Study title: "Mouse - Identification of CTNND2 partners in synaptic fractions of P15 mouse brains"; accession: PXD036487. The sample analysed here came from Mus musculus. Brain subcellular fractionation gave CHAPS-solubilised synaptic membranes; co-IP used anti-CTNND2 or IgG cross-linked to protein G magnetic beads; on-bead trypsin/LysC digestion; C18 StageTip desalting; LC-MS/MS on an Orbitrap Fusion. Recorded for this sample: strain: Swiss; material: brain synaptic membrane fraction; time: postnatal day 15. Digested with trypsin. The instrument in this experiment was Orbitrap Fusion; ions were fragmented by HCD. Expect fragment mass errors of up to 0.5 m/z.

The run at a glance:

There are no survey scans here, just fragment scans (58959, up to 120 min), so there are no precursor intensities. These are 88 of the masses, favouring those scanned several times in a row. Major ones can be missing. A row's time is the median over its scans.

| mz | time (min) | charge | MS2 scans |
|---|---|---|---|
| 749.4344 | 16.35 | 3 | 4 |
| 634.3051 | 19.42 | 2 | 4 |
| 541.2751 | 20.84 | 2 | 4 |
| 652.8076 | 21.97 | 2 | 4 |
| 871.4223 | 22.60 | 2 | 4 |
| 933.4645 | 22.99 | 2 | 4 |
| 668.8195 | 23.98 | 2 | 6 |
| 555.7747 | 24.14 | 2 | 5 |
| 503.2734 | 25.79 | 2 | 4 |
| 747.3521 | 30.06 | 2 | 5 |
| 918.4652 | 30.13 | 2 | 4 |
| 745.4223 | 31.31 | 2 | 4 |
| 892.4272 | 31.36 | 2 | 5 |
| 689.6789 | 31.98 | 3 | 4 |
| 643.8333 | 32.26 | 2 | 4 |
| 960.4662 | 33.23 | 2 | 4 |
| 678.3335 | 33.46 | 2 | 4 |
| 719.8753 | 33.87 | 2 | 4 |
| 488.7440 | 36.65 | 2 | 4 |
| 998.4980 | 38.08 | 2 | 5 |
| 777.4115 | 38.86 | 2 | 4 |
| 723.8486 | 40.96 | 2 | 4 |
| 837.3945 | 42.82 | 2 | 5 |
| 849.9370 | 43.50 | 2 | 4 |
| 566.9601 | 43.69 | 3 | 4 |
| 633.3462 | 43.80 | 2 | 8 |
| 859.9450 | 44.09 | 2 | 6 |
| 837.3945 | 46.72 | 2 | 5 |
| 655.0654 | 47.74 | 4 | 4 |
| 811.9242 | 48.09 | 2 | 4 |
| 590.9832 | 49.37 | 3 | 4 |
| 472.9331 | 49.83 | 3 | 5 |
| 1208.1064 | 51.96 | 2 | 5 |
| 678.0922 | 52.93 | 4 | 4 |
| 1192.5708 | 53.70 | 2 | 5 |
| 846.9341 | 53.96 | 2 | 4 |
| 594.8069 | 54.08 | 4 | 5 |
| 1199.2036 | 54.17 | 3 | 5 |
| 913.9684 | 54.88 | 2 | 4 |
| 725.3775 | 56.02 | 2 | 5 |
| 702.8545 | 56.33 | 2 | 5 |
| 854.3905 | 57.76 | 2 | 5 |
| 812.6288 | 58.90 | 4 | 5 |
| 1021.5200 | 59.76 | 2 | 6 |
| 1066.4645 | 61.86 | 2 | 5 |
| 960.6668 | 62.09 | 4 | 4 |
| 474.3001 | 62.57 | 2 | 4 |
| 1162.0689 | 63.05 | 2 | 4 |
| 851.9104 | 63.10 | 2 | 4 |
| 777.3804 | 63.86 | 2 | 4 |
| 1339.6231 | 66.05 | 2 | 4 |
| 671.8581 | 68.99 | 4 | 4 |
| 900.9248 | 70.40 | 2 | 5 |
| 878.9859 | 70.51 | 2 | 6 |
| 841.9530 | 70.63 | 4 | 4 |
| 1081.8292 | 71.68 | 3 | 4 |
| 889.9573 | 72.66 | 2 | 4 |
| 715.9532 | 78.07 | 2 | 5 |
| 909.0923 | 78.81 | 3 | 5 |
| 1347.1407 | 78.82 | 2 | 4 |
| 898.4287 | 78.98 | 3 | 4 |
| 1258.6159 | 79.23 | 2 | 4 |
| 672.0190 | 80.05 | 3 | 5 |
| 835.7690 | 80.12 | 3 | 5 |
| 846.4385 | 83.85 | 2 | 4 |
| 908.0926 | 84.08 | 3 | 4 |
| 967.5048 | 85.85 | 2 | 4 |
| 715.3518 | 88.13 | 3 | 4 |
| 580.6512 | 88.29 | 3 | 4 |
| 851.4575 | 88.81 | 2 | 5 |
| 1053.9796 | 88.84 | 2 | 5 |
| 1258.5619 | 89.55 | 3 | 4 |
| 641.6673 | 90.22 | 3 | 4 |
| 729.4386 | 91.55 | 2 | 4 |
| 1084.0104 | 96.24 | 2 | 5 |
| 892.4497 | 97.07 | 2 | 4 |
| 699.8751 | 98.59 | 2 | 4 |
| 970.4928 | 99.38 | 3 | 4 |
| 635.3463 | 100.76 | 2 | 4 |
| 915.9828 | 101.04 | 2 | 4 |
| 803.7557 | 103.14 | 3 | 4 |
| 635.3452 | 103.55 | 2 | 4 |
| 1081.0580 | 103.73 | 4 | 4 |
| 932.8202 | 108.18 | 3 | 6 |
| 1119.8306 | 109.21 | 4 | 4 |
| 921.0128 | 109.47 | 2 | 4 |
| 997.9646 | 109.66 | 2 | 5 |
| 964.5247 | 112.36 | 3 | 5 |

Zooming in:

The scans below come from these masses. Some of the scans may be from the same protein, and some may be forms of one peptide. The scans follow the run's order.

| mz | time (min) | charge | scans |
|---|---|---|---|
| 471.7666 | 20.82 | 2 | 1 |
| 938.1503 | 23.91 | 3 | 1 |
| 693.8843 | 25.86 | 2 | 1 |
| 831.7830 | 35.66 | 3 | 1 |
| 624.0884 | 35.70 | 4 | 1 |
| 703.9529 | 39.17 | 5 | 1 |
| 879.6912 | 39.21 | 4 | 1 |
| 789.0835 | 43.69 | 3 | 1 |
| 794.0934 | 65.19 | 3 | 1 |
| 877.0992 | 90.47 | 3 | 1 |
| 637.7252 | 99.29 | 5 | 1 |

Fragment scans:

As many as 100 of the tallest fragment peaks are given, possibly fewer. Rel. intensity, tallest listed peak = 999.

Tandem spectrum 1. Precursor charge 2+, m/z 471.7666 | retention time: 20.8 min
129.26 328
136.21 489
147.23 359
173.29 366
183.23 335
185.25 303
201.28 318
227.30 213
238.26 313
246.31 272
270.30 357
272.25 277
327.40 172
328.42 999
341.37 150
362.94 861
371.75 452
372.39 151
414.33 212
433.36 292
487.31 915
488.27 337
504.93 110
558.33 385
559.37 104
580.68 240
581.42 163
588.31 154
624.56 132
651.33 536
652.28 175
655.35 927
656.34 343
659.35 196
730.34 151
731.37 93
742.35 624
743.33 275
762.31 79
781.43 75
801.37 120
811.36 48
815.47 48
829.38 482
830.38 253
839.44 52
Ion assignments: 147.23: y1 | 487.31: y5 | 558.33: y6 | 655.35: y7 | 328.42: y7^2+ | 742.35: y8 | 371.75: y8^2+ | 829.38: y9 | 201.28: b2 | 272.25: y3-NH3 | 811.36: y9-H2O | 173.29: a2 | 488.27: y5 M+1 | 559.37: y6 M+1 | 656.34: y7 M+1 | 743.33: y8 M+1 | 830.38: y9 M+1
Interpretation: LSSPAPTAAK
Match confidence: almost certain

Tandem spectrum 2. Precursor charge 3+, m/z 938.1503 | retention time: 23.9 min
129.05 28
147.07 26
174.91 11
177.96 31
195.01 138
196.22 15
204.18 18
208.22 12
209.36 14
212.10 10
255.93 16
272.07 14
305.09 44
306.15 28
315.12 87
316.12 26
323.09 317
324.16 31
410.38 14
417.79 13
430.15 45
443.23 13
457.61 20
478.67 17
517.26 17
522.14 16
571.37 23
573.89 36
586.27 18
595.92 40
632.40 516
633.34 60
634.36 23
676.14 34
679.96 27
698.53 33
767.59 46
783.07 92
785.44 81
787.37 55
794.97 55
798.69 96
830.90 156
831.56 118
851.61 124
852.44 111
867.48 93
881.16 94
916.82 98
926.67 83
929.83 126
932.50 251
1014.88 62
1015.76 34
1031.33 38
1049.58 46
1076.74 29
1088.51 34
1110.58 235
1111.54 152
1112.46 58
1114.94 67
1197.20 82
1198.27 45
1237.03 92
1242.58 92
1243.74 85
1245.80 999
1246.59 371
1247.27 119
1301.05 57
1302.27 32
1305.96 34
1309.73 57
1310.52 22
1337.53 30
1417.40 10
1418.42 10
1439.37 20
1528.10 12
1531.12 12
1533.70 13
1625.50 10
Ion assignments: 147.07: y1 | 315.12: y3 | 430.15: y4 | 1242.58: y11 | 1076.74: y20^2+ | 1197.20: y23^2+ | 798.69: y23^3+ | 1245.80: y24^2+ | 830.90: y24^3+ | 1309.73: y25^2+ | 195.01: b2 | 323.09: b3 | 129.05: y1-H2O | 305.09: b3-H2O | 1110.58: b11-H2O | 1237.03: y24-NH3^2+ or y24-H2O^2+ | 932.50: precursor-H2O^3+ | 1111.54: b11-H2O M+1 | 1243.74: y11 M+1
Interpretation: GHQPPGSQQPNTNAVGKEQLVSKDPAK
Match confidence: highly likely

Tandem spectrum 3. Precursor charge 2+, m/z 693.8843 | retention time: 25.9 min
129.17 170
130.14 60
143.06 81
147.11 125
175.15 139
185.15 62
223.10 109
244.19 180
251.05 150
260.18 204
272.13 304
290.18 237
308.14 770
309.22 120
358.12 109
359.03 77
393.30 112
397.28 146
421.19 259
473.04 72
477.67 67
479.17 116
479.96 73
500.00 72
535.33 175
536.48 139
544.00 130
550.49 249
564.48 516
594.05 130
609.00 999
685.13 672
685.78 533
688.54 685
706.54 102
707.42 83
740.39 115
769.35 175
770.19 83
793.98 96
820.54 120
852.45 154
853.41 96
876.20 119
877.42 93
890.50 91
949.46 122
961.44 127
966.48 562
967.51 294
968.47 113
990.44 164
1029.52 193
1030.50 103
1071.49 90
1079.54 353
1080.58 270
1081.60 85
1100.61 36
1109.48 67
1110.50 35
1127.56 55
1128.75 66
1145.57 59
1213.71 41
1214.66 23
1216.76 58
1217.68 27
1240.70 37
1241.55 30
Ion assignments: 147.11: y1 | 260.18: y2 | 397.28: y3 | 852.45: y7 | 966.48: y8 | 1079.54: y9 | 1216.76: y10 | 609.00: y10^2+ | 308.14: b3 | 421.19: b4 | 535.33: b5 | 990.44: b9 | 1127.56: b10 | 564.48: b10^2+ | 1240.70: b11 | 129.17: y1-H2O | 949.46: y8-NH3 | 290.18: b3-H2O | 1109.48: b10-H2O | 143.06: a2 | 393.30: a4 | 685.13: precursor-H2O^2+ | 685.78: precursor-NH3^2+ | 853.41: y7 M+1 | 967.51: y8 M+1 | 1080.58: y9 M+1 | 1217.68: y10 M+1 | 1241.55: b11 M+1
Interpretation: GIHLNNNLNHLK
Match confidence: almost certain

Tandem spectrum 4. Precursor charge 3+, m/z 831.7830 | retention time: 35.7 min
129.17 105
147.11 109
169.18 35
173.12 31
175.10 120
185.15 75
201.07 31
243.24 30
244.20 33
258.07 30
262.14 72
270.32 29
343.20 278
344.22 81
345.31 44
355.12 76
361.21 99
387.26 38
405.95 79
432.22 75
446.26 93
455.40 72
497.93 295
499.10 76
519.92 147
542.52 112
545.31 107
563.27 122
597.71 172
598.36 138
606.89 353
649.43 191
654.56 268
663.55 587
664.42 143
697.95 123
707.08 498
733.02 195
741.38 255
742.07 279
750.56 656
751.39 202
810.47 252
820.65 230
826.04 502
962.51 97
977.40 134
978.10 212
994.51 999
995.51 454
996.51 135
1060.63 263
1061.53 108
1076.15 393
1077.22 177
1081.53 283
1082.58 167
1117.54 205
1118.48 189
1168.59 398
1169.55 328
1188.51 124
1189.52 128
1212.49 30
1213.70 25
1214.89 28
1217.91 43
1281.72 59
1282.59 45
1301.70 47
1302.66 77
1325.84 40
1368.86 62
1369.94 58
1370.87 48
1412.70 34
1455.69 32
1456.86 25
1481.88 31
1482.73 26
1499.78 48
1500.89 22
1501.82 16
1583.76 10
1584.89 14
Ion assignments: 147.11: y1 | 343.20: y3 | 270.32: y5^2+ | 810.47: y8 | 405.95: y8^2+ | 994.51: y10 | 497.93: y10^2+ | 1081.53: y11 | 1168.59: y12 | 1281.72: y13 | 1455.69: y15 | 1584.89: y16 | 455.40: b9^2+ | 519.92: b10^2+ | 563.27: b11^2+ | 1212.49: b12 | 606.89: b12^2+ | 663.55: b13^2+ | 1412.70: b14 | 707.08: b14^2+ | 1499.78: b15 | 750.56: b15^2+ | 978.10: b20^2+ | 1076.15: b22^2+ | 129.17: y1-H2O | 597.71: b12-H2O^2+ | 654.56: b13-H2O^2+ | 697.95: b14-H2O^2+ | 741.38: b15-H2O^2+ | 826.04: precursor-H2O^3+ | 995.51: y10 M+1 | 1082.58: y11 M+1 | 1169.55: y12 M+1 | 1282.59: y13 M+1 | 1456.86: y15 M+1 | 1500.89: b15 M+1
Interpretation: KGRPALASQESSLSSPSPSSPVPVK
Match confidence: highly likely

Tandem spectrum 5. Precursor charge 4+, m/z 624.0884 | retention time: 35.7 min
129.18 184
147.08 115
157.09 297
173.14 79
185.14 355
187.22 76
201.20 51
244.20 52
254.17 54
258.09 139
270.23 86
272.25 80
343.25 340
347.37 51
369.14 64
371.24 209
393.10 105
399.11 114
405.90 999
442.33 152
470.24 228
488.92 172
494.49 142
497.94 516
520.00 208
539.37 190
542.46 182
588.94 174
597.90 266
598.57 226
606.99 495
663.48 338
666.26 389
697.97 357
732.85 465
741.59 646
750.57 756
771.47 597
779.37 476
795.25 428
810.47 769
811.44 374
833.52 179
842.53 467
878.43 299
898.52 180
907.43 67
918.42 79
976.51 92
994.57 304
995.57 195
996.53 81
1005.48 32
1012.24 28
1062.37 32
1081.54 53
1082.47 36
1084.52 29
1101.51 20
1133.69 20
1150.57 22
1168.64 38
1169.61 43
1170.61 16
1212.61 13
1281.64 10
Same neutral mass as scan 4, in a different charge state and at about the same time. Recurring here: that scan's y5^2+, y8, y8^2+, y10, y10^2+, y11, y12 and y13.
Ion assignments: 147.08: y1 | 343.25: y3 | 442.33: y4 | 539.37: y5 | 270.23: y5^2+ | 810.47: y8 | 405.90: y8^2+ | 994.57: y10 | 497.94: y10^2+ | 1081.54: y11 | 1168.64: y12 | 1281.64: y13 | 520.00: b10^2+ | 1212.61: b12 | 606.99: b12^2+ | 663.48: b13^2+ | 750.57: b15^2+ | 842.53: b17^2+ | 129.18: y1-H2O | 976.51: y10-H2O | 1150.57: y12-H2O | 597.90: b12-H2O^2+ | 697.97: b14-H2O^2+ | 741.59: b15-H2O^2+ | 833.52: b17-H2O^2+ | 811.44: y8 M+1 | 995.57: y10 M+1 | 1082.47: y11 M+1
Interpretation: KGRPALASQESSLSSPSPSSPVPVK
Match confidence: highly likely

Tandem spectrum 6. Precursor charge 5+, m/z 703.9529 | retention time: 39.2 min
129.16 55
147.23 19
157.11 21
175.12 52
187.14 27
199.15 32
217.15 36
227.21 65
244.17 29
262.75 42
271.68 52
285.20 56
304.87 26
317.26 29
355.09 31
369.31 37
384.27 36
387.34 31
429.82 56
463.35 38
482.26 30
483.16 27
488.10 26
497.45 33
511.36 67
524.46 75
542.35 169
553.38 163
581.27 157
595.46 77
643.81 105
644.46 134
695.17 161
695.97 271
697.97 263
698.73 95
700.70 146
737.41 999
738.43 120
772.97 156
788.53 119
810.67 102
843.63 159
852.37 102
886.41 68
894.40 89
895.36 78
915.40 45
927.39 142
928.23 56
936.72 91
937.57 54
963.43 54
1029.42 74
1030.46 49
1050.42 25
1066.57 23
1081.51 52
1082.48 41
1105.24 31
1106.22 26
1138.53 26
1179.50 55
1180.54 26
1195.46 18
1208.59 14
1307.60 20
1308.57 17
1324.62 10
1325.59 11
Ion assignments: 175.12: y1 | 387.34: y3 | 524.46: y4 | 262.75: y4^2+ | 595.46: y5 | 1066.57: y9 | 1105.24: y21^2+ | 927.39: y26^3+ | 129.16: b2 | 285.20: b3 | 511.36: b5 | 304.87: b6^2+ | 737.41: b7 | 963.43: b9 | 482.26: b9^2+ | 1050.42: b10 | 1179.50: b11 | 1307.60: b12 | 894.40: b26^3+ | 157.11: y1-H2O | 700.70: precursor-H2O^5+ | 1180.54: b11 M+1 | 1308.57: b12 M+1
Interpretation: AGRPEPEPESEQPAGRGPHGQGEVTEQLAHLVR
Match confidence: almost certain

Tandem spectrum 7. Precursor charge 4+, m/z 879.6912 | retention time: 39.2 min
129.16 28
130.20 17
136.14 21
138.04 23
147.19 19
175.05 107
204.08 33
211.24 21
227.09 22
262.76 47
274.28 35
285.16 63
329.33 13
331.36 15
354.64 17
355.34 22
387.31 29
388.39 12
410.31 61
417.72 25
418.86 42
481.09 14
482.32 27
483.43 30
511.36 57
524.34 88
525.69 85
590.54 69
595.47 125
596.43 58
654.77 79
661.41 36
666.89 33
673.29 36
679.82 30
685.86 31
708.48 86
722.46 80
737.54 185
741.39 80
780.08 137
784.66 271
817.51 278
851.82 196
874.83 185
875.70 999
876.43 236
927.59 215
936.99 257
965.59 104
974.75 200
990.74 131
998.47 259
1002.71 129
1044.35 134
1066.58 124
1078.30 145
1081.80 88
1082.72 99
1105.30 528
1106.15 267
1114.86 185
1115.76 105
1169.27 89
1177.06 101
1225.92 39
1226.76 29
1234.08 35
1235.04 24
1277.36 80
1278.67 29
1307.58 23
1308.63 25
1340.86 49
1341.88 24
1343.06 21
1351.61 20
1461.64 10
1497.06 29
Same neutral mass as scan 6, at another charge and at about the same time. The peaks in common include scan 6's y1, y3, y4, y4^2+, y5, y9, y21^2+ and y26^3+.
Ion assignments: 175.05: y1 | 274.28: y2 | 387.31: y3 | 524.34: y4 | 262.76: y4^2+ | 595.47: y5 | 708.48: y6 | 418.86: y7^2+ | 965.59: y8 | 1066.58: y9 | 1351.61: y12 | 1105.30: y21^2+ | 1169.27: y22^2+ | 780.08: y22^3+ | 1277.36: y24^2+ | 927.59: y26^3+ | 1002.71: y28^3+ | 1078.30: y30^3+ | 129.16: b2 | 285.16: b3 | 511.36: b5 | 417.72: b8^2+ | 482.32: b9^2+ | 525.69: b10^2+ | 1307.58: b12 | 990.74: b19^2+ | 722.46: b21^3+ | 784.66: b23^3+ | 1225.92: b24^2+ | 1340.86: b26^2+ | 936.99: b27^3+ | 974.75: b28^3+ | 1497.06: b29^2+ | 998.47: b29^3+ | 1081.80: b31^3+ | 1114.86: b32^3+ | 737.54: b7 or y21^3+ | 817.51: b8-NH3 or b24^3+ | 596.43: y5 M+1
Interpretation: AGRPEPEPESEQPAGRGPHGQGEVTEQLAHLVR
Match confidence: almost certain

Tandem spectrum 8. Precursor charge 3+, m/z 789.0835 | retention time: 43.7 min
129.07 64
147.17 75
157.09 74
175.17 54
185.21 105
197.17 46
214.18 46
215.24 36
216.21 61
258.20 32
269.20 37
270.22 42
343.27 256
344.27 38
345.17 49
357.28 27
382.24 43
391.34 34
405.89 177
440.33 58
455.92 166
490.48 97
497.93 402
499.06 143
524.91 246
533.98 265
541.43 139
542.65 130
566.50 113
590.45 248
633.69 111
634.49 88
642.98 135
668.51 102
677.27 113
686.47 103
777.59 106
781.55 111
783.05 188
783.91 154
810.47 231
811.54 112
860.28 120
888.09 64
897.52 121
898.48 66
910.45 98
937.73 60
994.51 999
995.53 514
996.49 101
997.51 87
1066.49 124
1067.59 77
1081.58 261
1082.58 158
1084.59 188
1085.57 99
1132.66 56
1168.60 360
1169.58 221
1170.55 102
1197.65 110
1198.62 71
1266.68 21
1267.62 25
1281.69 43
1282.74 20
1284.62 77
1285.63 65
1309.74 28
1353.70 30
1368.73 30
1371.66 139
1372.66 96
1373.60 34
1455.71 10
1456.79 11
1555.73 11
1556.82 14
Relative to scan 5, the neutral mass is about 128.10 Da lighter. Shared peaks include that scan's y5^2+, y8, y8^2+, y10, y10^2+, y11, y12 and y13. Shifted by that mass, divided by the ion's charge: scan 5's b10^2+ to 455.92 (b9^2+ here), b12 to 1084.59 (b11 here), b15^2+ to 686.47 (b14^2+ here).
Ion assignments: 147.17: y1 | 343.27: y3 | 270.22: y5^2+ | 357.28: y7^2+ | 810.47: y8 | 405.89: y8^2+ | 897.52: y9 | 994.51: y10 | 497.93: y10^2+ | 1081.58: y11 | 541.43: y11^2+ | 1168.60: y12 | 1281.69: y13 | 1368.73: y14 | 1455.71: y15 | 214.18: b2 | 382.24: b4 | 781.55: b8 | 391.34: b8^2+ | 910.45: b9 | 455.92: b9^2+ | 1084.59: b11 | 1197.65: b12 | 1284.62: b13 | 642.98: b13^2+ | 1371.66: b14 | 686.47: b14^2+ | 1555.73: b16 | 129.07: y1-H2O | 197.17: b2-NH3 | 1066.49: b11-H2O | 590.45: b12-H2O^2+ | 1266.68: b13-H2O | 1267.62: b13-NH3 | 1353.70: b14-H2O | 677.27: b14-H2O^2+ | 783.05: precursor-H2O^3+ | 811.54: y8 M+1 | 898.48: y9 M+1 | 995.53: y10 M+1 | 1067.59: b11-H2O M+1 | 1082.58: y11 M+1 | 1085.57: b11 M+1 | 1169.58: y12 M+1 | 1198.62: b12 M+1 | 1282.74: y13 M+1 | 1285.63: b13 M+1 | 1372.66: b14 M+1 | 1456.79: y15 M+1
Interpretation: GRPALASQESSLSSPSPSSPVPVK
Match confidence: almost certain

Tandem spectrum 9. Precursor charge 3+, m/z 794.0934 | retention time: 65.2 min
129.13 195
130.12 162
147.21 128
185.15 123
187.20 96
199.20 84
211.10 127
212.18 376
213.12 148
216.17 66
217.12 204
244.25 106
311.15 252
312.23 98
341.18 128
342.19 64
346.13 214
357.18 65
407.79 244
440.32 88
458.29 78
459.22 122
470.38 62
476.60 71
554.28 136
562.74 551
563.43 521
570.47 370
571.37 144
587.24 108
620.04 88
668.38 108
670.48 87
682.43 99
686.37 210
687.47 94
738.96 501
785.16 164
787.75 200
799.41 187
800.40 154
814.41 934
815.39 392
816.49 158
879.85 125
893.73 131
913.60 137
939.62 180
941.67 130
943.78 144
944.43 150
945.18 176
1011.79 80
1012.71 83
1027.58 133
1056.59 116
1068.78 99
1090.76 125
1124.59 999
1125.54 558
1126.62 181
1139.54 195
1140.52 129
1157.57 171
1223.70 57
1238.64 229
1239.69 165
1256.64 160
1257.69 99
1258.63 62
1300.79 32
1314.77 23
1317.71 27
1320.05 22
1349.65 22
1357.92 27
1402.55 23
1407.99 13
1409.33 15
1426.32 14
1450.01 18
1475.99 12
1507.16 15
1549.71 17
Ion assignments: 147.21: y1 | 814.41: y7 | 407.79: y7^2+ | 913.60: y8 | 1027.58: y9 | 1124.59: y10 | 562.74: y10^2+ | 1223.70: y11 | 217.12: b2 | 346.13: b3 | 459.22: b4 | 587.24: b5 | 686.37: b6 | 799.41: b7 | 1056.59: b9 | 1157.57: b10 | 1256.64: b11 | 129.13: y1-H2O | 1139.54: b10-H2O | 570.47: b10-H2O^2+ | 1238.64: b11-H2O | 620.04: b11-H2O^2+ | 668.38: b12-H2O^2+ or b6-H2O | 687.47: b6 M+1 | 815.39: y7 M+1 | 1125.54: y10 M+1 | 1140.52: b10-H2O M+1 | 1239.69: b11-H2O M+1 | 1257.69: b11 M+1
Interpretation: SEEIQVIKETVPNVPQEALEK
Match confidence: almost certain

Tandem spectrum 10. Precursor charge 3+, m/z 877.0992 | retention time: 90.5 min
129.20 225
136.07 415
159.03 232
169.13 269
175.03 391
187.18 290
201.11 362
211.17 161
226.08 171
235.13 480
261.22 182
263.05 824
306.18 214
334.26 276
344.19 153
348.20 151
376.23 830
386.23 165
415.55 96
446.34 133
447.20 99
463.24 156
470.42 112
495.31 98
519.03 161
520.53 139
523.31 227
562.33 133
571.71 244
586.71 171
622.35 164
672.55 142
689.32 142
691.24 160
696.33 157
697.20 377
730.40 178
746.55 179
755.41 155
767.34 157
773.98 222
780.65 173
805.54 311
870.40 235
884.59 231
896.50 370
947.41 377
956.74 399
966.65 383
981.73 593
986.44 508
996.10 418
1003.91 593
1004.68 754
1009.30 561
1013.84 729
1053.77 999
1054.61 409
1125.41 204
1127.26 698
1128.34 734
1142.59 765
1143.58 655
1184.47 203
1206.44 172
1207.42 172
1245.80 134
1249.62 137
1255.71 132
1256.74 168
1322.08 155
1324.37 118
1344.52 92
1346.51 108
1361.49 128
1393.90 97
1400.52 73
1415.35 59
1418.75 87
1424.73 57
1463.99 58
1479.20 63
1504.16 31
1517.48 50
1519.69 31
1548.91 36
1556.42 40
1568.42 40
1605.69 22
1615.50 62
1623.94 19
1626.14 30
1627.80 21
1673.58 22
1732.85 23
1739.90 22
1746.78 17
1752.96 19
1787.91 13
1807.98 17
Ion assignments: 730.40: y6 | 1142.59: y10 | 1255.71: y11 | 1418.75: y12 | 896.50: y15^2+ | 947.41: y16^2+ | 1003.91: y17^2+ | 1053.77: y18^2+ | 1127.26: y19^2+ | 263.05: b2 | 376.23: b3 | 523.31: b4 | 622.35: b5 | 966.65: b8 | 235.13: a2 | 348.20: a3 | 495.31: a4 | 136.07: imm Y | 1143.58: y10 M+1
Interpretation: DFLFVNTEDEYIPDAESVRLQK at M+1
Match confidence: almost certain

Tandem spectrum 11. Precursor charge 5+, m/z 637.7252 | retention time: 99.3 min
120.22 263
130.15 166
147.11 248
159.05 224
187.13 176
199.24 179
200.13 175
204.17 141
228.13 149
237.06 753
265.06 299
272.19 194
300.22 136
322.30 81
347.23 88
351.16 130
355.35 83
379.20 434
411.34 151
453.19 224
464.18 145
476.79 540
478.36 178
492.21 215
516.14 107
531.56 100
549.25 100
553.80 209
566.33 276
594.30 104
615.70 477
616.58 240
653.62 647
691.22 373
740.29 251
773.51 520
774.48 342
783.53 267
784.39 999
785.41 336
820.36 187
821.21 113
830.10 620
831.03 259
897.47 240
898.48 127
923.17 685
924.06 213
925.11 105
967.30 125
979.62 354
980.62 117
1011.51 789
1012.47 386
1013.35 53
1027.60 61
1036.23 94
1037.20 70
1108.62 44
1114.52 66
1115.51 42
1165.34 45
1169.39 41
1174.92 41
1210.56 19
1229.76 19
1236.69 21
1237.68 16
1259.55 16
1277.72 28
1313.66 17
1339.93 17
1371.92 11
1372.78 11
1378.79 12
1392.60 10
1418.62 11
Ion assignments: 147.11: y1 | 773.51: y13^2+ | 516.14: y13^3+ | 830.10: y14^2+ | 553.80: y14^3+ | 923.17: y15^2+ | 615.70: y15^3+ | 979.62: y16^2+ | 653.62: y16^3+ | 1036.23: y17^2+ | 691.22: y17^3+ | 740.29: y18^3+ | 967.30: b9 | 1114.52: b10 | 300.22: y3-NH3 | 1165.34: y19-H2O^2+ | 130.15: y1-NH3 or b3^2+ | 228.13: y2-H2O or y4^2+ | 820.36: b14^2+ or b8-H2O | 120.22: imm F | 159.05: imm W | 1115.51: b10 M+1
Interpretation: GNSQHDAQEFLLWLLDRVHEDLNHAVK
Match confidence: almost certain

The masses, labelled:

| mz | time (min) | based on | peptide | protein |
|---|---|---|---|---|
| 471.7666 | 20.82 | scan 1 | LSSPAPTAAK | Usp31 |
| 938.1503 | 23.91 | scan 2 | GHQPPGSQQPNTNAVGKEQLVSKDPAK | Usp31 |
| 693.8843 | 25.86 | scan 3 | GIHLNNNLNHLK | Usp31 |
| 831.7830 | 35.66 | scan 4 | KGRPALASQESSLSSPSPSSPVPVK | Usp31 |
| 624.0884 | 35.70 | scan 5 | KGRPALASQESSLSSPSPSSPVPVK | Usp31 |
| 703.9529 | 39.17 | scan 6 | AGRPEPEPESEQPAGRGPHGQGEVTEQLAHLVR | Usp31 |
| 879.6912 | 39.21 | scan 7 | AGRPEPEPESEQPAGRGPHGQGEVTEQLAHLVR | Usp31 |
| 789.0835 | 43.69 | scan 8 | GRPALASQESSLSSPSPSSPVPVK | Usp31 |
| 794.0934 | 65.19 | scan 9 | SEEIQVIKETVPNVPQEALEK | Vwa8 |
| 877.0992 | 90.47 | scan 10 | DFLFVNTEDEYIPDAESVRLQK at M+1 | Usp31 |
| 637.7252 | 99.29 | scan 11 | GNSQHDAQEFLLWLLDRVHEDLNHAVK | Usp31 |

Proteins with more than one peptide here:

- Scans 1, 2, 3, 4, 5, 6, 7, 8, 10 and 11: 8 peptides of ubiquitinyl hydrolase 1 (Usp31, E9Q6Y8). These scans cover residues 158-190, 218-244, 406-417, 425-434, 559-580, 1034-1058 and 1268-1294 of its 1344 residues.